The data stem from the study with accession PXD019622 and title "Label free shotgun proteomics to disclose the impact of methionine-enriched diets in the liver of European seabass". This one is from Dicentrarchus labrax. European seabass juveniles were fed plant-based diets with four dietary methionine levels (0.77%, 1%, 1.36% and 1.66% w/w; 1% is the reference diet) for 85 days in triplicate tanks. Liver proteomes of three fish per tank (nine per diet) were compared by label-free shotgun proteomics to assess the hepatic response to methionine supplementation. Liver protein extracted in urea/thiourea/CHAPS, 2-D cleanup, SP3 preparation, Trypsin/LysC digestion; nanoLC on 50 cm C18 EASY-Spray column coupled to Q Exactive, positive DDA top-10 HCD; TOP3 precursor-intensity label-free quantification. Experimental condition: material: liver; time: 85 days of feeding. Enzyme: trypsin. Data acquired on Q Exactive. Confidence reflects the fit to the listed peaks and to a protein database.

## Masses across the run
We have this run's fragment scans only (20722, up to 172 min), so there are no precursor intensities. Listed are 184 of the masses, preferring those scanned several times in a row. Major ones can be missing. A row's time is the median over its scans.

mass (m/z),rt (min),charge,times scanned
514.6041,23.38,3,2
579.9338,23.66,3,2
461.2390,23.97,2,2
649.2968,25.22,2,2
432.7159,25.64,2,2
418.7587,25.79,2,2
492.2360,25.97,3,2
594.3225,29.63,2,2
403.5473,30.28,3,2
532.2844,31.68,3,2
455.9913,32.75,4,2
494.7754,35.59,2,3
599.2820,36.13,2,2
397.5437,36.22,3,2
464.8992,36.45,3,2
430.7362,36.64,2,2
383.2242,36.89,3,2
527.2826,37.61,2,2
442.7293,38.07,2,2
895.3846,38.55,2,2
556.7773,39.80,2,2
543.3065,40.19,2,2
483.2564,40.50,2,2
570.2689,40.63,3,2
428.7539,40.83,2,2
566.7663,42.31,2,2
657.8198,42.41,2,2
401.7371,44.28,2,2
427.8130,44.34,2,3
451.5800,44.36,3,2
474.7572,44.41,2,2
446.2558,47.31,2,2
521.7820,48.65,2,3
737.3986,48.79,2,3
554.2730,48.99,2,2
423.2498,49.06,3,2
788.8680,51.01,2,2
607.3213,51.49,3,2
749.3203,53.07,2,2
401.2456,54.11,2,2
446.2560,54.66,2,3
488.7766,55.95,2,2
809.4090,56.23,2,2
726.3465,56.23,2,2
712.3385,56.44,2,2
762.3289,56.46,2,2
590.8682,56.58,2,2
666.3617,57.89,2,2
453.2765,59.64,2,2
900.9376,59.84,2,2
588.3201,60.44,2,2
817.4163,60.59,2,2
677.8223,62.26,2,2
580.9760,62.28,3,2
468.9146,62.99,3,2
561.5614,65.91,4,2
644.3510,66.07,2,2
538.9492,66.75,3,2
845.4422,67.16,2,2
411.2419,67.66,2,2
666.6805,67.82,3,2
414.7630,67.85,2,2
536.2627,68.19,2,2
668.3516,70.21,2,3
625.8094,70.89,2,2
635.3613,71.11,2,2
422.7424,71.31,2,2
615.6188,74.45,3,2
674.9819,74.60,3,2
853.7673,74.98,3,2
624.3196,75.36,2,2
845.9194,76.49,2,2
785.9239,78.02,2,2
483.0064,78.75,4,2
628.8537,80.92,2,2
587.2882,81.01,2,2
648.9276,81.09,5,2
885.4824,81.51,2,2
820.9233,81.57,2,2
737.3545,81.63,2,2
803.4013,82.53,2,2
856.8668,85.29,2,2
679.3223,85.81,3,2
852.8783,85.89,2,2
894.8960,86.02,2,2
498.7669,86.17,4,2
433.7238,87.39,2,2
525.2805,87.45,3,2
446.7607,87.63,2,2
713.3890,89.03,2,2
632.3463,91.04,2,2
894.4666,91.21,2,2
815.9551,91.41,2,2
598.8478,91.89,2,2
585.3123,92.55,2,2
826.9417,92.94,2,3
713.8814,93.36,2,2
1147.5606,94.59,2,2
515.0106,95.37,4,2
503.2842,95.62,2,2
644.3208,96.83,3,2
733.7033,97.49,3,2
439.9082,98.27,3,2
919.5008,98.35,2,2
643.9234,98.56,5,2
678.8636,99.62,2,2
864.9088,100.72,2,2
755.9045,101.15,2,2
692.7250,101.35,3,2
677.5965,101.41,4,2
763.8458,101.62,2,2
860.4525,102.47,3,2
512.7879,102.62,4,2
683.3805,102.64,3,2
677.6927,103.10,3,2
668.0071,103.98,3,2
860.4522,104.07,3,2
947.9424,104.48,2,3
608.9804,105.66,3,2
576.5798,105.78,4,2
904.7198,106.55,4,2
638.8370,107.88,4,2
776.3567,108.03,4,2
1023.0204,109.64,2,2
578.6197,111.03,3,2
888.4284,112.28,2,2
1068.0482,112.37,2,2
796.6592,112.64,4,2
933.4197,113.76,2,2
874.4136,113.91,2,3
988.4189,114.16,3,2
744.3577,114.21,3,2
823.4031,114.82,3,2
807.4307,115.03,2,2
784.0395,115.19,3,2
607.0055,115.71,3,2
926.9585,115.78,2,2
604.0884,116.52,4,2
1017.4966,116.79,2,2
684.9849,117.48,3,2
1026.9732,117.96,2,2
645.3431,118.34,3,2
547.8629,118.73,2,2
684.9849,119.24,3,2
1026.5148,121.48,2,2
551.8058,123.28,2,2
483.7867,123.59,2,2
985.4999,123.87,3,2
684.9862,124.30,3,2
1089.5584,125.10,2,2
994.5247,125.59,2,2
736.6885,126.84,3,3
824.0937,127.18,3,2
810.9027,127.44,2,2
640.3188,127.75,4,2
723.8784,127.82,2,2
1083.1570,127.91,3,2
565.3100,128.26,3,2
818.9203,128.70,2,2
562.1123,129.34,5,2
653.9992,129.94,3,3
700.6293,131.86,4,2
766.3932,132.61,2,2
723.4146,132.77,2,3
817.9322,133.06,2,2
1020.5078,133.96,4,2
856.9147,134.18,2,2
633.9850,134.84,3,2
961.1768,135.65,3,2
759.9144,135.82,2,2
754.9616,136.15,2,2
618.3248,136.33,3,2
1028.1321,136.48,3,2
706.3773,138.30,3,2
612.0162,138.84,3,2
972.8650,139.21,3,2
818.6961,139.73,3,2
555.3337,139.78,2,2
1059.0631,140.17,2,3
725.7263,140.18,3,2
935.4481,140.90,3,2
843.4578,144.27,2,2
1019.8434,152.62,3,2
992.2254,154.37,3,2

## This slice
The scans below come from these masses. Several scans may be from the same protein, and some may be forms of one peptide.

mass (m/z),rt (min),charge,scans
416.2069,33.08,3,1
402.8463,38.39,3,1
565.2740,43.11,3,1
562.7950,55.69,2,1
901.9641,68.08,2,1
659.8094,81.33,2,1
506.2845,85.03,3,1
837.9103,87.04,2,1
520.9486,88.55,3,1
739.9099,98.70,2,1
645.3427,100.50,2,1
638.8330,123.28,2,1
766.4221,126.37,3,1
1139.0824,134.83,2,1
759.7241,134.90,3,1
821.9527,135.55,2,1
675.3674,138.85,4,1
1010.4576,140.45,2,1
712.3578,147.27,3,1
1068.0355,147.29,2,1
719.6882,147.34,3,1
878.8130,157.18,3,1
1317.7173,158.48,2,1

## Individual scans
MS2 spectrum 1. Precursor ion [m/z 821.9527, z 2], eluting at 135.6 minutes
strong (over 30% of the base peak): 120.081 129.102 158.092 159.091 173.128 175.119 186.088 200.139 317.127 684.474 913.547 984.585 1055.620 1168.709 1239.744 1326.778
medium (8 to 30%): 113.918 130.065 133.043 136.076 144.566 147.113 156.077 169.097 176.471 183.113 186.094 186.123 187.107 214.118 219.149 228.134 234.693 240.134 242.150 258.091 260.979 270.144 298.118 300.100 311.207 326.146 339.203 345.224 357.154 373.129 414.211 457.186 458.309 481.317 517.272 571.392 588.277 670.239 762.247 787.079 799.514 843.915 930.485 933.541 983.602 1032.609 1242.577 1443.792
Interpretation: NAMSALAANN[+0.9840]LLLGLR (95%)
Protein: Glyoxylate reductase/hydroxypyruvate reductase (grhprb, A0A8C4IWT2)
Annotation: {"a2": 158.092, "y1": 175.119, "b2": 186.088, "b3-NH3": 300.100, "b3": 317.127, "y3": 345.224, "b5-H2O": 457.186, "y4": 458.309, "y5": 571.392, "b6": 588.277, "y6": 684.474, "y7": 799.514, "y8": 913.547, "y9": 984.585, "y10": 1055.620, "y11": 1168.709, "y12": 1239.744, "y13": 1326.778}

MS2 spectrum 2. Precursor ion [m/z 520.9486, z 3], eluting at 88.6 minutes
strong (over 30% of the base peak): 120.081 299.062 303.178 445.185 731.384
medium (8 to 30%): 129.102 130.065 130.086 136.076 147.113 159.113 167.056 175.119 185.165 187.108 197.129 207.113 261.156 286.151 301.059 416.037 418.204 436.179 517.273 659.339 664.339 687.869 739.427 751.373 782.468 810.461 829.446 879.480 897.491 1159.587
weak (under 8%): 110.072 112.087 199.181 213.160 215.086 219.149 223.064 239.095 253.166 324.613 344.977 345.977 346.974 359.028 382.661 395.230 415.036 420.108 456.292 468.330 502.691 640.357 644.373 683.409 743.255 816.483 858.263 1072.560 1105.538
Interpretation: VSIRPWASFVDQR (99%)
Protein: PRA1 family protein (rabac1, A0A8C4DGV9)
Annotation: {"immonium R-NH3": 112.087, "immonium F": 120.081, "a2": 159.113, "y1": 175.119, "b2": 187.108, "y2-NH3": 286.151, "y2": 303.178, "y3": 418.204, "b4": 456.292, "y4": 517.273, "y5": 664.339, "y11^2": 687.869, "y12^2": 731.384, "b6": 739.427, "y6": 751.373, "a7": 782.468, "b7": 810.461, "b8-H2O": 879.480, "b8": 897.491, "y9": 1105.538}

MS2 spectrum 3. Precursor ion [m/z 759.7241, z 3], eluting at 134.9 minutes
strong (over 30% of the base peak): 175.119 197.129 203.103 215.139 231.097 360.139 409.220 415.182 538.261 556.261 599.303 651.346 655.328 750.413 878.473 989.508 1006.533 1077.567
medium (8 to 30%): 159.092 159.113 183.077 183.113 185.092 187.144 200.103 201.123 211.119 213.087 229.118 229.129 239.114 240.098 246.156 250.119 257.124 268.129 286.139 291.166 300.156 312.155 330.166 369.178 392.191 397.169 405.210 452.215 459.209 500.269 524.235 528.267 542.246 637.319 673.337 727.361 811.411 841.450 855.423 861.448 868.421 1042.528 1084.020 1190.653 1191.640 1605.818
Interpretation: TEEVTIPSTELAQQVIEYAR (99%)
Protein: 26S proteasome non-ATPase regulatory subunit 8 (psmd8, A0A8P4KF34)
Annotation: {"y1": 175.119, "int VT-H2O": 183.113, "int PS": 185.092, "int TI-CO": 187.144, "int TI-H2O": 197.129, "int AQ": 200.103, "int VT": 201.123, "a2": 203.103, "b2-H2O": 213.087, "int TI": 215.139, "int EV": 229.118, "y2-NH3": 229.129, "b2": 231.097, "y2": 246.156, "int QQ": 257.124, "int PST-H2O": 268.129, "int PST": 286.139, "int EVT-H2O": 312.155, "int EVT": 330.166, "b3": 360.139, "y3-NH3": 392.191, "y3": 409.220, "int PSTE": 415.182, "b4": 459.209, "int PSTEL": 528.267, "y4": 538.261, "b5-H2O": 542.246, "int PSTELA": 599.303, "y5": 651.346, "b6-H2O": 655.328, "b6": 673.337, "y6": 750.413, "y7-NH3": 861.448, "y7": 878.473, "y8-NH3": 989.508, "y8": 1006.533, "y9": 1077.567, "y10": 1190.653}

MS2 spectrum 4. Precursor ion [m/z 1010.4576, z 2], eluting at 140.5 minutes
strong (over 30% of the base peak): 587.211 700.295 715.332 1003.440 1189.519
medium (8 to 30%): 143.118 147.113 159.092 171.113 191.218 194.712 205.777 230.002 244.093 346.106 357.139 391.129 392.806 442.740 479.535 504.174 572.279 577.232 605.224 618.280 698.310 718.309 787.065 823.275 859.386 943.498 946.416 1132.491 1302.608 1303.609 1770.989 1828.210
Interpretation: [+42.0106]-AQDM[+15.9949]TLLWGSGSPPC[+57.0215]WR (99%)
Protein: Glutathione S-transferase rho (A0A8P4G7K0)
Annotation: {"immonium W": 159.092, "int QD": 244.093, "b3": 357.139, "int QDM[+15.9949]": 391.129, "b4": 504.174, "b5-H2O": 587.211, "b5": 605.224, "y4": 618.280, "y5-NH3": 698.310, "b6-H2O": 700.295, "y5": 715.332, "b6": 718.309, "y7": 859.386, "y8": 946.416, "y9": 1003.440, "y10": 1189.519, "y11": 1302.608, "y11 isotope": 1303.609}

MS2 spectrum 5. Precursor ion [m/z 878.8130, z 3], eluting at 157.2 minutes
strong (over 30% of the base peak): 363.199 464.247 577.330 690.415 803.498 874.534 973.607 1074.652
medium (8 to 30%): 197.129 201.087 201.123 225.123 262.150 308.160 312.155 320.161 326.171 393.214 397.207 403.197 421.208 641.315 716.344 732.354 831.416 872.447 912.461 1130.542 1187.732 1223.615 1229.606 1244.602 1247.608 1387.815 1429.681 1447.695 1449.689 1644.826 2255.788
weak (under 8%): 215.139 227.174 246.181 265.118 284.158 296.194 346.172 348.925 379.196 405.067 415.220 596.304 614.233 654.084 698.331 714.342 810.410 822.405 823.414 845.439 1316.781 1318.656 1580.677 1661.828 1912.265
Interpretation: VGYTPDVLTDSVAELTVALLLTTSR (99%)
Protein: Glyoxylate reductase/hydroxypyruvate reductase (grhprb, A0A8C4IWT2)
Annotation: {"int LT-H2O": 197.129, "int AE": 201.087, "int TV": 201.123, "int LT": 215.139, "int LL": 227.174, "y2": 262.150, "int YT": 265.118, "int PDV": 312.155, "b3": 320.161, "y3-NH3": 346.172, "y3": 363.199, "a4": 393.214, "b4-H2O": 403.197, "int AELT": 415.220, "b4": 421.208, "y4": 464.247, "y5": 577.330, "int PDVLTD": 641.315, "y6": 690.415, "b7-H2O": 714.342, "b7": 732.354, "y7": 803.498, "b8": 845.439, "y8": 874.534, "y9": 973.607, "y10": 1074.652, "b11-H2O": 1130.542, "y11": 1187.732, "b12-H2O": 1229.606, "b12": 1247.608, "y12": 1316.781, "b13": 1318.656, "y13": 1387.815, "b14-H2O": 1429.681, "b14": 1447.695, "b16": 1661.828}

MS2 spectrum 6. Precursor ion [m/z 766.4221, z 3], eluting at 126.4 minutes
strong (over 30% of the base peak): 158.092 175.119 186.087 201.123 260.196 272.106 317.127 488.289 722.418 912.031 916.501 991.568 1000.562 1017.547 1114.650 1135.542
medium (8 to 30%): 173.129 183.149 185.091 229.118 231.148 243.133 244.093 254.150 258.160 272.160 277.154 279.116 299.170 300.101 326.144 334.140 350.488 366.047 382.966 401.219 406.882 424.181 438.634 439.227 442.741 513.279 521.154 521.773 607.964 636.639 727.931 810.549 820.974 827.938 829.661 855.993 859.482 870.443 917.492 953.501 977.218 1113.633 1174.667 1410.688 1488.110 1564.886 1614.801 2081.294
Interpretation: NAMSALAANNLLLGLRGEPMIK (90%)
Protein: Glyoxylate reductase/hydroxypyruvate reductase (grhprb, A0A8C4IWT2)
Annotation: {"a2": 158.092, "b2": 186.087, "int SAL-H2O": 254.150, "y2": 260.196, "int SAL": 272.160, "b3-NH3": 300.101, "b3": 317.127, "y4": 488.289, "y17^2": 912.031, "y9": 1000.562, "y10": 1113.633}

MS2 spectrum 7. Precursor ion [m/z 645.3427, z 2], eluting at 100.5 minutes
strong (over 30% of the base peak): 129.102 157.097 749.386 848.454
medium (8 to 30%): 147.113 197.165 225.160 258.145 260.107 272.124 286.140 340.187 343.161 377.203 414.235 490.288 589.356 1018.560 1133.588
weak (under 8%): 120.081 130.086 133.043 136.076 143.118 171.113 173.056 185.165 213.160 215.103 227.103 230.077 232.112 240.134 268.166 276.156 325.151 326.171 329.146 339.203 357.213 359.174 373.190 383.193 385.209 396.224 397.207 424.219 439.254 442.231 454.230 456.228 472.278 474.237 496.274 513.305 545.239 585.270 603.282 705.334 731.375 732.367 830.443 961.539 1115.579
Interpretation: GVDGLVC[+57.0215]VLTEK (99%)
Protein: Glyoxylate reductase/hydroxypyruvate reductase (grhprb, A0A8C4IWT2)
Annotation: {"a2": 129.102, "y1-NH3": 130.086, "immonium C(cam)": 133.043, "int GL-CO": 143.118, "y1": 147.113, "b2": 157.097, "int GL": 171.113, "int DG": 173.056, "int LV-CO": 185.165, "int LV": 213.160, "int VD": 215.103, "int VC[+57.0215]-CO": 232.112, "y2-H2O": 258.145, "int VC[+57.0215]": 260.107, "b3": 272.124, "y2": 276.156, "int DGL": 286.140, "b4": 329.146, "int VC[+57.0215]V": 359.174, "int LVC[+57.0215]": 373.190, "y3": 377.203, "int VDGL": 385.209, "a5": 414.235, "b5-H2O": 424.219, "b5": 442.231, "y4-H2O": 472.278, "int C[+57.0215]VLT": 474.237, "y4": 490.288, "y5": 589.356, "y6-H2O": 731.375, "y6-NH3": 732.367, "y6": 749.386, "y7-H2O": 830.443, "y7": 848.454, "y8": 961.539, "y9": 1018.560, "y10-H2O": 1115.579, "y10": 1133.588}

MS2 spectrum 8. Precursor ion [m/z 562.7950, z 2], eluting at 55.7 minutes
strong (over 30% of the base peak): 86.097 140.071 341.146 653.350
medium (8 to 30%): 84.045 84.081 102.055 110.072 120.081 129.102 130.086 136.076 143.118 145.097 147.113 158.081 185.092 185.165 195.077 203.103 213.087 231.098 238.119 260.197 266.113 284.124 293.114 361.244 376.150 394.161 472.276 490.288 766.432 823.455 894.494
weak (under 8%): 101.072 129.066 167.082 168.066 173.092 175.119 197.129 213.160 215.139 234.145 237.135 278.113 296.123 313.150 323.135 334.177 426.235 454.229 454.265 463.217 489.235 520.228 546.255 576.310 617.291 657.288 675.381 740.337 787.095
Interpretation: ETAGLYETLK (99%)
Protein: 26S proteasome non-ATPase regulatory subunit 8 (psmd8, A0A8P4KF34)
Annotation: {"immonium E-H2O": 84.045, "immonium K-NH3": 84.081, "immonium L/I": 86.097, "int AG-CO": 101.072, "a1": 102.055, "int AG": 129.066, "y1-H2O": 129.102, "y1-NH3": 130.086, "immonium Y": 136.076, "int TA-CO": 145.097, "y1": 147.113, "int TA": 173.092, "int TL-H2O": 197.129, "a2": 203.103, "b2-H2O": 213.087, "int TL": 215.139, "b2": 231.098, "y2": 260.197, "b3-H2O": 284.124, "int YE": 293.114, "int GLY": 334.177, "b4-H2O": 341.146, "y3": 361.244, "int YET-H2O": 376.150, "int YET": 394.161, "b5-H2O": 454.229, "int GLYE": 463.217, "y4-H2O": 472.276, "y4": 490.288, "b6-H2O": 617.291, "y5": 653.350, "y6": 766.432, "y7": 823.455, "y8": 894.494}

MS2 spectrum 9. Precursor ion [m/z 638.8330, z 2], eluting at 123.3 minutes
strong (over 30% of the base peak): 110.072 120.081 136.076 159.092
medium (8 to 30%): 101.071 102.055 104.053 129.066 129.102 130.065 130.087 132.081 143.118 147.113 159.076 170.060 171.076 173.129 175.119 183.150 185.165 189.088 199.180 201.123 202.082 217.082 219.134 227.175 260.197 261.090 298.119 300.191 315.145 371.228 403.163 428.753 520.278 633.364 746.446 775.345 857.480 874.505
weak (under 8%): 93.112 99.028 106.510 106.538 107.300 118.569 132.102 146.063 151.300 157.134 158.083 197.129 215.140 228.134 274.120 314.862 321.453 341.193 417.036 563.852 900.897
Interpretation: TDWQLIMELK (99%)
Protein: Eukaryotic translation initiation factor 5B (eif5b, A0A8C4DPE4)
Annotation: {"immonium Q": 101.071, "immonium E": 102.055, "immonium M": 104.053, "y1-H2O": 129.102, "y1-NH3": 130.087, "y1": 147.113, "immonium W": 159.092, "a2": 189.088, "b2": 217.082, "y2": 260.197, "y3-H2O": 371.228, "b3": 403.163, "y7-H2O^2": 428.753, "y4": 520.278, "y5": 633.364, "y6": 746.446, "y7-NH3": 857.480, "y7": 874.505}

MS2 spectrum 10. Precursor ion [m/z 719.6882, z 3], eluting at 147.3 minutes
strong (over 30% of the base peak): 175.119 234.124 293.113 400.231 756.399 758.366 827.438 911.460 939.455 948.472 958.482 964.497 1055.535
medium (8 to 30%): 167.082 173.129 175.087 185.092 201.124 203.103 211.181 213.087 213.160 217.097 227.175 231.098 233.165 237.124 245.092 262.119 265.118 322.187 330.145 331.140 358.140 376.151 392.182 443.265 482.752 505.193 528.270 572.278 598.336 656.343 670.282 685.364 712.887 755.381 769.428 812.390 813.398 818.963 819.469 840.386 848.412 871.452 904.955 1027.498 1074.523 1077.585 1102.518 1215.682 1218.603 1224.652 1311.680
Interpretation: NFSLADVAVYPSIC[+57.0215]YLFR with a sodium ion in place of a proton (+21.982 Da); the site is not settled (90%)
Protein: Glutathione S-transferase rho (A0A8P4G7K0)
Annotation: {"int PS-H2O": 167.082, "int SL-CO": 173.129, "y1": 175.119, "int PS": 185.092, "int SL": 201.124, "a2": 234.124, "b2-NH3": 245.092, "b2": 262.119, "y2": 322.187, "b3-H2O": 331.140, "y8^2": 528.270, "y4": 598.336, "b6": 670.282, "y5": 758.366, "a8": 812.390, "b8": 840.386, "y14^2": 848.412, "y6": 871.452, "y15^2": 904.955, "a9": 911.460, "b9": 939.455, "y16^2": 948.472, "y7": 958.482, "y8": 1055.535, "a10": 1074.523, "b10": 1102.518, "y9": 1218.603}

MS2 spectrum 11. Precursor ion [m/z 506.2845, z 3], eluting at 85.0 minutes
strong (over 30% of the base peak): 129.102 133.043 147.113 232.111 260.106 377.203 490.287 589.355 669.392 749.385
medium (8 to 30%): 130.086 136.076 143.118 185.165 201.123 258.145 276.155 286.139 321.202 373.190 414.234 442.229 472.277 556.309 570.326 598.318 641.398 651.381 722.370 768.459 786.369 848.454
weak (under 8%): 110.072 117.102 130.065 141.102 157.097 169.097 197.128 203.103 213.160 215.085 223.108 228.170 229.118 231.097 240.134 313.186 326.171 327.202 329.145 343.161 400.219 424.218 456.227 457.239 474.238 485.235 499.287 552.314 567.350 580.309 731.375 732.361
Compared with scan 7, this peptide measures about 227.16 Da heavier. Recurring here: that scan's y1, y2, y3, y4, y5, y6 and y7. Moved by the same mass: that scan's b3 to 499.287 (b5 here), b4 to 556.309 (b6 here), b5 to 669.392 (b7 here).
Interpretation: VKGVDGLVC[+57.0215]VLTEK (99%)
Protein: Glyoxylate reductase/hydroxypyruvate reductase (grhprb, A0A8C4IWT2)
Annotation: {"y1-H2O": 129.102, "y1-NH3": 130.086, "immonium C(cam)": 133.043, "y1": 147.113, "int GV": 157.097, "int LV-CO": 185.165, "int TE-CO": 203.103, "int LV": 213.160, "b2": 228.170, "int TE": 231.097, "int VC[+57.0215]-CO": 232.111, "y2-H2O": 258.145, "int VC[+57.0215]": 260.106, "y2": 276.155, "int DGL": 286.139, "int GVDG": 329.145, "int LVC[+57.0215]": 373.190, "y3": 377.203, "int KGVD": 400.219, "y4-H2O": 472.277, "int C[+57.0215]VLT": 474.238, "y4": 490.287, "b5": 499.287, "b6": 556.309, "y5": 589.355, "a7": 641.398, "b7-H2O": 651.381, "b7": 669.392, "y6-H2O": 731.375, "y6-NH3": 732.361, "y6": 749.385, "b8": 768.459, "y7": 848.454}

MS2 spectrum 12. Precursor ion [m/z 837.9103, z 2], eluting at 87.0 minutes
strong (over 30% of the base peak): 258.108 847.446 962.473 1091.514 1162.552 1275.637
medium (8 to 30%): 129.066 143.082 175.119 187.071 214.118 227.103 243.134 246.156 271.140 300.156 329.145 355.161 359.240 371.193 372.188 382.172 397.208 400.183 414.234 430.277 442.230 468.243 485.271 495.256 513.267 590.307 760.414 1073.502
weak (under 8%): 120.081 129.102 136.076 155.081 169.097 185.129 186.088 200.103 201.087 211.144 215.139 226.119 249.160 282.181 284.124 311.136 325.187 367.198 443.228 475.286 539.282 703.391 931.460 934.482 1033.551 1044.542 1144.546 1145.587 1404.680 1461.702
Interpretation: AAAGELAEDSGLC[+57.0215]ALAR (99%)
Protein: EF-hand domain-containing protein (efhd2, A0A8P4KKH4)
Annotation: {"int AG": 129.066, "b2": 143.082, "y1": 175.119, "int LA": 185.129, "int GE": 187.071, "int AAG": 200.103, "int AE": 201.087, "b3": 214.118, "int EL-CO": 215.139, "int EL": 243.134, "y2": 246.156, "int AGE": 258.108, "b4": 271.140, "int GEL": 300.156, "int AAGE": 329.145, "y3": 359.240, "int AGEL": 371.193, "a5": 372.188, "b5-H2O": 382.172, "b5": 400.183, "y4": 430.277, "a6": 485.271, "b6-H2O": 495.256, "b6": 513.267, "y5": 590.307, "y6": 703.391, "y7": 760.414, "y8": 847.446, "y9": 962.473, "y10-H2O": 1073.502, "y10": 1091.514, "y11-H2O": 1144.546, "y11": 1162.552, "y12": 1275.637, "y13": 1404.680, "y14": 1461.702}

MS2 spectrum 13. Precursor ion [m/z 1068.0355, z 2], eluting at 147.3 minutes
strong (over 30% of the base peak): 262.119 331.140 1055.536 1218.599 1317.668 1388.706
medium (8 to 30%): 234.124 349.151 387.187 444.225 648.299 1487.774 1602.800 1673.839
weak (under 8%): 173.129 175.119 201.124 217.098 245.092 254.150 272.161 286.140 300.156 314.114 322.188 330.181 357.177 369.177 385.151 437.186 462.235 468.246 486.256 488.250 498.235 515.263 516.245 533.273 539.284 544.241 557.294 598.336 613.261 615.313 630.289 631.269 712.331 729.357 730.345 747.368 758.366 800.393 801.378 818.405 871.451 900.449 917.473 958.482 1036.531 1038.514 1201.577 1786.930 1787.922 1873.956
Against scan 10, the neutral mass is about 21.99 Da lighter. Shared peaks include that scan's y1, y2, y4, y5, y6, y7, y8 and y9. Moved by the same mass: that scan's b6 to 648.299, b8 to 818.405, b9 to 917.473.
Interpretation: NFSLADVAVYPSIC[+57.0215]YLFR (99%)
Protein: Glutathione S-transferase rho (A0A8P4G7K0)
Annotation: {"int SL-CO": 173.129, "y1": 175.119, "int SL": 201.124, "a2": 234.124, "b2-NH3": 245.092, "int SLA-H2O": 254.150, "b2": 262.119, "int SLA": 272.161, "int ADV": 286.140, "int LAD": 300.156, "y2": 322.188, "b3-H2O": 331.140, "b3": 349.151, "int ADVA": 357.177, "int SLAD": 387.187, "int IC[+57.0215]Y": 437.186, "b4-H2O": 444.225, "b4": 462.235, "b5-H2O": 515.263, "b5-NH3": 516.245, "b5": 533.273, "y4": 598.336, "b6-H2O": 630.289, "b6-NH3": 631.269, "b6": 648.299, "b7-H2O": 729.357, "b7-NH3": 730.345, "b7": 747.368, "y5": 758.366, "b8-H2O": 800.393, "b8-NH3": 801.378, "b8": 818.405, "y6": 871.451, "b9-NH3": 900.449, "b9": 917.473, "y7": 958.482, "y8-NH3": 1038.514, "y8": 1055.536, "y9-NH3": 1201.577, "y9": 1218.599, "y10": 1317.668, "y11": 1388.706, "y12": 1487.774, "y13": 1602.800, "y14": 1673.839, "y15": 1786.930, "y15 isotope": 1787.922, "y16": 1873.956}

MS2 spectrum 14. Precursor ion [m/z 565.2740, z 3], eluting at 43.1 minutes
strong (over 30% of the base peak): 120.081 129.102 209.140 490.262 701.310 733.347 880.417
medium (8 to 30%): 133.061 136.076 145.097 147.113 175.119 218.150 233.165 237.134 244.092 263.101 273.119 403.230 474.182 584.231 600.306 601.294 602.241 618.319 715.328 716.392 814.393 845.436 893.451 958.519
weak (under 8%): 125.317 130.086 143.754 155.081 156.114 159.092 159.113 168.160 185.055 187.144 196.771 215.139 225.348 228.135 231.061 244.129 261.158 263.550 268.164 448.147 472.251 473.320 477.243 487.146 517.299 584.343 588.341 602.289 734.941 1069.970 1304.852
Interpretation: DDDKQVLFDQSGQAK (99%)
Protein: Major vault protein (mvp, A0A8C4DMN4)
Annotation: {"immonium F": 120.081, "y1-H2O": 129.102, "y1-NH3": 130.086, "y1": 147.113, "y2": 218.150, "int QV": 228.135, "b2": 231.061, "int LF-CO": 233.165, "int DQ": 244.092, "int DK": 244.129, "int LF": 261.158, "int FD": 263.101, "int QSG": 273.119, "y4": 403.230, "y5-H2O": 472.251, "b4": 474.182, "y5": 490.262, "b5-H2O": 584.231, "y6-H2O": 600.306, "y6-NH3": 601.294, "b5": 602.241, "y6": 618.319, "b6": 701.310, "y7": 733.347, "b7": 814.393, "y8": 880.417}

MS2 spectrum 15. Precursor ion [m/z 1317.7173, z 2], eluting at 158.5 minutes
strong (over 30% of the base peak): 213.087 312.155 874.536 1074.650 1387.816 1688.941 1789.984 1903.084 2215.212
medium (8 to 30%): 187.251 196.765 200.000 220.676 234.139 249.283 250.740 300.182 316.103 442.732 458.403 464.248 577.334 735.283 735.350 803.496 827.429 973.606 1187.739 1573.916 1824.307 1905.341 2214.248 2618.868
Same neutral mass as scan 5, at another charge. Shared peaks include that scan's y4, y5, y7, y8, y9, y10, y11 and y13.
Interpretation: VGYTPDVLTDSVAELTVALLLTTSR (99%)
Protein: Glyoxylate reductase/hydroxypyruvate reductase (grhprb, A0A8C4IWT2)
Annotation: {"int PD": 213.087, "int PDV": 312.155, "y4": 464.248, "y5": 577.334, "y7": 803.496, "b8-H2O": 827.429, "y8": 874.536, "y9": 973.606, "y10": 1074.650, "y11": 1187.739, "y13": 1387.816, "y15": 1573.916, "y16": 1688.941, "y17": 1789.984, "y18": 1903.084, "y21": 2214.248}

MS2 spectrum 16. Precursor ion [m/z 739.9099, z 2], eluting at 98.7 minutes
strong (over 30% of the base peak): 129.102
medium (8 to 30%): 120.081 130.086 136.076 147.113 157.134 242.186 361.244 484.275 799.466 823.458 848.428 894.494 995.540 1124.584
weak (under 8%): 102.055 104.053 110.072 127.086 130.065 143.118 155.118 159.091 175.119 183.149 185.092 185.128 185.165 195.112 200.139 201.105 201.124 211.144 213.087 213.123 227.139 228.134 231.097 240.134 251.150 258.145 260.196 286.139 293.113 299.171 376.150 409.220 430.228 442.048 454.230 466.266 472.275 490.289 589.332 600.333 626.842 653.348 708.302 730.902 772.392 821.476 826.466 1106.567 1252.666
Relative to scan 8, the neutral mass is about 354.23 Da heavier. Shared peaks include that scan's y1, y2, y3, y4, y5, y7 and y8.
Interpretation: [+42.0106]-ALKETAGLYETLK (99%)
Protein: 26S proteasome non-ATPase regulatory subunit 8 (psmd8, A0A8P4KF34)
Annotation: {"immonium E": 102.055, "y1-H2O": 129.102, "y1-NH3": 130.086, "immonium Y": 136.076, "y1": 147.113, "b2": 227.139, "y2-H2O": 242.186, "y2": 260.196, "y3": 361.244, "int KETA": 430.228, "b4-H2O": 466.266, "y4-H2O": 472.275, "b4": 484.275, "y4": 490.289, "y11^2": 626.842, "y5": 653.348, "p-H2O^2": 730.902, "y7": 823.458, "b8": 826.466, "y8": 894.494, "y9": 995.540, "y10-H2O": 1106.567, "y10": 1124.584, "y11": 1252.666}

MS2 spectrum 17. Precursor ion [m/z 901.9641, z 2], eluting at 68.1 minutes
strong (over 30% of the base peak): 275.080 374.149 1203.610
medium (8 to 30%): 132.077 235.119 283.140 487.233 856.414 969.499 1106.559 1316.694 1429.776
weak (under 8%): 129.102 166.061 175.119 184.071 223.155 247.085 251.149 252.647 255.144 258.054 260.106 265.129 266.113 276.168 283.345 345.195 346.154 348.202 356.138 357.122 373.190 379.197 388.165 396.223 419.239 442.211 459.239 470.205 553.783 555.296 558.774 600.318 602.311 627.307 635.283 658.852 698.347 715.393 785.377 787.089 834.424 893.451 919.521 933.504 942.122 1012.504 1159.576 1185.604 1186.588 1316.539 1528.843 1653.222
Interpretation: NC[+57.0215]VILPHIASASYTTR (99%)
Protein: Glyoxylate reductase/hydroxypyruvate reductase (grhprb, A0A8C4IWT2)
Annotation: {"y1": 175.119, "int HI-CO": 223.155, "int PH": 235.119, "a2": 247.085, "int HI": 251.149, "b2-NH3": 258.054, "int C[+57.0215]V": 260.106, "b2": 275.080, "y2": 276.168, "a3": 346.154, "int LPH": 348.202, "b3-H2O": 356.138, "b3-NH3": 357.122, "int C[+57.0215]VI": 373.190, "b3": 374.149, "int PHIA": 419.239, "a4": 459.239, "b4-NH3": 470.205, "b4": 487.233, "y10^2": 553.783, "b5": 600.318, "y11^2": 602.311, "y5": 627.307, "y12^2": 658.852, "y6": 698.347, "y13^2": 715.393, "y7": 785.377, "b7": 834.424, "y8": 856.414, "p-NH3^2": 893.451, "y9": 969.499, "y10": 1106.559, "y11-H2O": 1185.604, "y11-NH3": 1186.588, "y11": 1203.610, "y12": 1316.694, "y13": 1429.776, "y14": 1528.843}

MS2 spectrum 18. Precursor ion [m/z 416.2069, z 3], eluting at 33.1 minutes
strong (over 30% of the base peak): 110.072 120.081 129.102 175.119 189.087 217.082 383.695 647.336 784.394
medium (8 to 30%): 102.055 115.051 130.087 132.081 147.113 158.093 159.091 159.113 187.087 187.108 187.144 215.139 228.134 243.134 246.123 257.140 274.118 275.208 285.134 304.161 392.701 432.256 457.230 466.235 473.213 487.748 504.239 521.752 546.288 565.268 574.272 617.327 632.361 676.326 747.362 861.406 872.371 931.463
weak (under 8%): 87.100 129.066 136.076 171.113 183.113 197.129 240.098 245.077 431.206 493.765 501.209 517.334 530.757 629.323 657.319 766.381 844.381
Interpretation: VSEFHTELER (99%)
Protein: 26S proteasome non-ATPase regulatory subunit 8 (psmd8, A0A8P4KF34)
Annotation: {"immonium E": 102.055, "immonium H": 110.072, "immonium F": 120.081, "y1-NH3": 158.093, "a2": 159.113, "y1": 175.119, "b2": 187.108, "int SE-CO": 189.087, "int EL-CO": 215.139, "int SE": 217.082, "int EL": 243.134, "int FH-CO": 257.140, "int FH": 285.134, "y2": 304.161, "y6-H2O^2": 383.695, "y6^2": 392.701, "y7-H2O^2": 457.230, "y7^2": 466.235, "int SEFH": 501.209, "y8-H2O^2": 521.752, "y8^2": 530.757, "y4": 546.288, "y9-H2O^2": 565.268, "y9^2": 574.272, "y5-H2O": 629.323, "y5": 647.336, "y6-H2O": 766.381, "y6": 784.394, "y7": 931.463}

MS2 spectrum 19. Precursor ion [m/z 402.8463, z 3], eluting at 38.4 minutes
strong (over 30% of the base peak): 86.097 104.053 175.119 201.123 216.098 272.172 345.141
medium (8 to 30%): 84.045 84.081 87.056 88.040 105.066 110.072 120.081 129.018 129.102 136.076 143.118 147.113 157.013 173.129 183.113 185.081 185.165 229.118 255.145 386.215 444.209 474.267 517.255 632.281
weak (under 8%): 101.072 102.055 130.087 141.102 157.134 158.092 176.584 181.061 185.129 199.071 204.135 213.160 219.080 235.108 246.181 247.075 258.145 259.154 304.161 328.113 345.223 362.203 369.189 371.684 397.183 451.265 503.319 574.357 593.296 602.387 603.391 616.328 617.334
Interpretation: SQEVMDMNPR (99%)
Protein: Glutathione S-transferase rho (A0A8P4G7K0)
Annotation: {"immonium E-H2O": 84.045, "immonium N": 87.056, "immonium D": 88.040, "immonium Q": 101.072, "immonium E": 102.055, "immonium M": 104.053, "y1-NH3": 158.092, "y1": 175.119, "b2-NH3": 199.071, "b2": 216.098, "y2-NH3": 255.145, "y2": 272.172, "b3-NH3": 328.113, "b3": 345.141, "y3-NH3": 369.189, "y3": 386.215, "b4": 444.209, "y4": 517.255, "y5": 632.281}

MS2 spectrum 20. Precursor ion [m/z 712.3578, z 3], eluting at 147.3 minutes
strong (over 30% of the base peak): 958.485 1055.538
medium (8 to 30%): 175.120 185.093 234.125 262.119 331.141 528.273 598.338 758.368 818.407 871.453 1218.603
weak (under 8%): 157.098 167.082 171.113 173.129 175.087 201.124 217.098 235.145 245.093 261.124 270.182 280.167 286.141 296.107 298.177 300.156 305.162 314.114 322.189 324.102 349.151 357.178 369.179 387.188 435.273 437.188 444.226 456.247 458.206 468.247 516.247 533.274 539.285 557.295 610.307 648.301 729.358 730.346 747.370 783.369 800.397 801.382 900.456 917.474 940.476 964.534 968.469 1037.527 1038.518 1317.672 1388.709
Same neutral mass as scan 13, in a different charge state and at about the same time. The peaks in common include scan 13's y4, y5, y6, y7, y8, y9, y10 and y11.
Interpretation: NFSLADVAVYPSIC[+57.0215]YLFR (99%)
Protein: Glutathione S-transferase rho (A0A8P4G7K0)
Annotation: {"int PS-CO": 157.098, "int PS-H2O": 167.082, "int VA": 171.113, "int SL-CO": 173.129, "y1": 175.120, "int PS": 185.093, "int SL": 201.124, "a2": 234.125, "b2-NH3": 245.093, "int YP": 261.124, "b2": 262.119, "int VAV": 270.182, "int PSI-H2O": 280.167, "int ADV": 286.141, "int C[+57.0215]Y-CO": 296.107, "int PSI": 298.177, "int LAD": 300.156, "y2-NH3": 305.162, "y2": 322.189, "int C[+57.0215]Y": 324.102, "b3-H2O": 331.141, "b3": 349.151, "int ADVA": 357.178, "int SLAD": 387.188, "y3": 435.273, "int IC[+57.0215]Y": 437.188, "b4-H2O": 444.226, "int PSIC[+57.0215]": 458.206, "b5-NH3": 516.247, "y8^2": 528.273, "b5": 533.274, "y4": 598.338, "b6": 648.301, "b7-H2O": 729.358, "b7-NH3": 730.346, "b7": 747.370, "y5": 758.368, "b8-H2O": 800.397, "b8-NH3": 801.382, "b8": 818.407, "y6": 871.453, "b9-NH3": 900.456, "b9": 917.474, "y7-H2O": 940.476, "y7": 958.485, "y8-H2O": 1037.527, "y8-NH3": 1038.518, "y8": 1055.538, "y9": 1218.603, "y10": 1317.672, "y11": 1388.709}

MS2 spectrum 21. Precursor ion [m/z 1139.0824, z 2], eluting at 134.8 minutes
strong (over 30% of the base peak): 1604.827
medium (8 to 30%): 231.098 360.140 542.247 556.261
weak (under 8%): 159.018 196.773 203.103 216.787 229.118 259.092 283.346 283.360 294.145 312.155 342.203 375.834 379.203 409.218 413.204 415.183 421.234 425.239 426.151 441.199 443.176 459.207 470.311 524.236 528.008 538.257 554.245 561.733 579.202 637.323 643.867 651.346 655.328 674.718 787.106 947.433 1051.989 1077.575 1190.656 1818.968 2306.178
The same neutral mass as scan 3, in a different charge state and at about the same time. Shared peaks include that scan's b2, b3, b4, y3, y4, y5, y9 and y10.
Interpretation: TEEVTIPSTELAQQVIEYAR (90%)
Protein: 26S proteasome non-ATPase regulatory subunit 8 (psmd8, A0A8P4KF34)
Annotation: {"a2": 203.103, "int EV": 229.118, "b2": 231.098, "int EE": 259.092, "int VIE": 342.203, "b3": 360.140, "y3": 409.218, "int PSTE": 415.183, "b4-H2O": 441.199, "b4": 459.207, "y4": 538.257, "b5-H2O": 542.247, "y5": 651.346, "b6-H2O": 655.328, "y9": 1077.575, "y10": 1190.656, "y14": 1604.827, "y16": 1818.968}

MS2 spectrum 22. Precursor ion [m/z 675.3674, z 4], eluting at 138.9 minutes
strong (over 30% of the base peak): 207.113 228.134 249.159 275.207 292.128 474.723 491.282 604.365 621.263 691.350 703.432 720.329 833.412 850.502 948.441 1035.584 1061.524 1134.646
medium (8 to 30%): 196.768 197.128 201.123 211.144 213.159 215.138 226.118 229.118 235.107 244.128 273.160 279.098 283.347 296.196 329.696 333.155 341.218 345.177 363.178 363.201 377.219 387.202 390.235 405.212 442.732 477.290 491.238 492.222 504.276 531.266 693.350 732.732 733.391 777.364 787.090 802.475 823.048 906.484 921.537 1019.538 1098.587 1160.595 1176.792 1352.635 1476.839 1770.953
Interpretation: VGAYLPGAHEEVIDIVNAFVLTDKK (90%)
Protein: Major vault protein (mvp, A0A8C4DMN4)
Annotation: {"int PGA": 226.118, "b3": 228.134, "y2": 275.207, "int GAY": 292.128, "int NAF": 333.155, "int TDK": 345.177, "int PGAH": 363.178, "y3": 390.235, "int GAYL": 405.212, "y4": 491.282, "int PGAHE": 492.222, "b5": 504.276, "y5": 604.365, "int PGAHEE": 621.263, "y6": 703.432, "y7": 850.502, "y8": 921.537, "y9": 1035.584, "y10": 1134.646}

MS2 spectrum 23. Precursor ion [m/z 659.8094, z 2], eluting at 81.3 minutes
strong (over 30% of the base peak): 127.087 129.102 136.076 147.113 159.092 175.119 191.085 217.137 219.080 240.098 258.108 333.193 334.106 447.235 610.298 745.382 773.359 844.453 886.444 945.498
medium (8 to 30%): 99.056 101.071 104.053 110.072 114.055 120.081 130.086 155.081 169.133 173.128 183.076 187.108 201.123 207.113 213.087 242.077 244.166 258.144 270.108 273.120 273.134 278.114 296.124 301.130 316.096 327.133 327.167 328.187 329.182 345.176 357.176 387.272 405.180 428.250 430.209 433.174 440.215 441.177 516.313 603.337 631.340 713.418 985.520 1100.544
Interpretation: M[+15.9949]ADVIYYNWK (99%)
Protein: Glutathione S-transferase rho (A0A8P4G7K0)
Annotation: {"immonium M": 104.053, "y1-H2O": 129.102, "y1-NH3": 130.086, "immonium Y": 136.076, "y1": 147.113, "b2-CH4SO": 155.081, "immonium W": 159.092, "a2": 191.085, "b2": 219.080, "b3-CH4SO": 270.108, "int NW-CO": 273.134, "int YN": 278.114, "int NW": 301.130, "b3-H2O": 316.096, "int YY": 327.133, "int DVI": 328.187, "y2": 333.193, "b3": 334.106, "a4": 405.180, "y3-NH3": 430.209, "b4": 433.174, "int IYY": 440.215, "int YYN": 441.177, "y3": 447.235, "y4": 610.298, "y5": 773.359, "y6": 886.444, "y7": 985.520, "y8": 1100.544}

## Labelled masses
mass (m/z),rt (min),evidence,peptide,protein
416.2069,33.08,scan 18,VSEFHTELER,psmd8
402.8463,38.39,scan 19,SQEVMDMNPR,Glutathione S-transferase rho (A0A8P4G7K0)
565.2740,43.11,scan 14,DDDKQVLFDQSGQAK,mvp
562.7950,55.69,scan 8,ETAGLYETLK,psmd8
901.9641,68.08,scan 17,NC[+57.0215]VILPHIASASYTTR,grhprb
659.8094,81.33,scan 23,M[+15.9949]ADVIYYNWK,Glutathione S-transferase rho (A0A8P4G7K0)
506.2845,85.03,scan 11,VKGVDGLVC[+57.0215]VLTEK,grhprb
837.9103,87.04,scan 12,AAAGELAEDSGLC[+57.0215]ALAR,efhd2
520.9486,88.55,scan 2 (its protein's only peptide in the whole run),VSIRPWASFVDQR,rabac1 (rests on one peptide)
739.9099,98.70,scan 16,[+42.0106]-ALKETAGLYETLK,psmd8
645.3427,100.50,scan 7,GVDGLVC[+57.0215]VLTEK,grhprb
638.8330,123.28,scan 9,TDWQLIMELK,eif5b
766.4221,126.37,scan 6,NAMSALAANNLLLGLRGEPMIK,grhprb
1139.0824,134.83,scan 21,TEEVTIPSTELAQQVIEYAR,psmd8
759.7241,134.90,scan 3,TEEVTIPSTELAQQVIEYAR,psmd8
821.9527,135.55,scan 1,NAMSALAANN[+0.9840]LLLGLR,grhprb
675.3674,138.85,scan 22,VGAYLPGAHEEVIDIVNAFVLTDKK,mvp
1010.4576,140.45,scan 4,[+42.0106]-AQDM[+15.9949]TLLWGSGSPPC[+57.0215]WR,Glutathione S-transferase rho (A0A8P4G7K0)
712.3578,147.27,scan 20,NFSLADVAVYPSIC[+57.0215]YLFR,Glutathione S-transferase rho (A0A8P4G7K0)
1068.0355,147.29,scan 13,NFSLADVAVYPSIC[+57.0215]YLFR,Glutathione S-transferase rho (A0A8P4G7K0)
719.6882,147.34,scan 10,NFSLADVAVYPSIC[+57.0215]YLFR + a sodium ion in place of a proton (+21.982 Da) (site open),Glutathione S-transferase rho (A0A8P4G7K0)
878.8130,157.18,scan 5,VGYTPDVLTDSVAELTVALLLTTSR,grhprb
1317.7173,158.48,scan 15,VGYTPDVLTDSVAELTVALLLTTSR,grhprb

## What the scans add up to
- Scans 1, 5, 6, 7, 11, 15 and 17: 6 peptides of Glyoxylate reductase/hydroxypyruvate reductase (grhprb, A0A8C4IWT2). These scans cover residues 80-93, 131-155 and 318-355 of its 359 residues.
- Scans 3, 8, 16, 18 and 21: 4 peptides of 26S proteasome non-ATPase regulatory subunit 8 (psmd8, A0A8P4KF34). These scans cover residues 2-14, 120-129 and 240-259 of its 265 residues.
- Scans 4, 10, 13, 19, 20 and 23: 4 peptides of Glutathione S-transferase rho (A0A8P4G7K0). These scans cover residues 2-18, 45-54, 91-100 and 141-158 of its 203 residues.
- Scans 14 and 22: 2 peptides of Major vault protein (mvp, A0A8C4DMN4). These scans cover residues 81-95 and 214-238 of its 883 residues.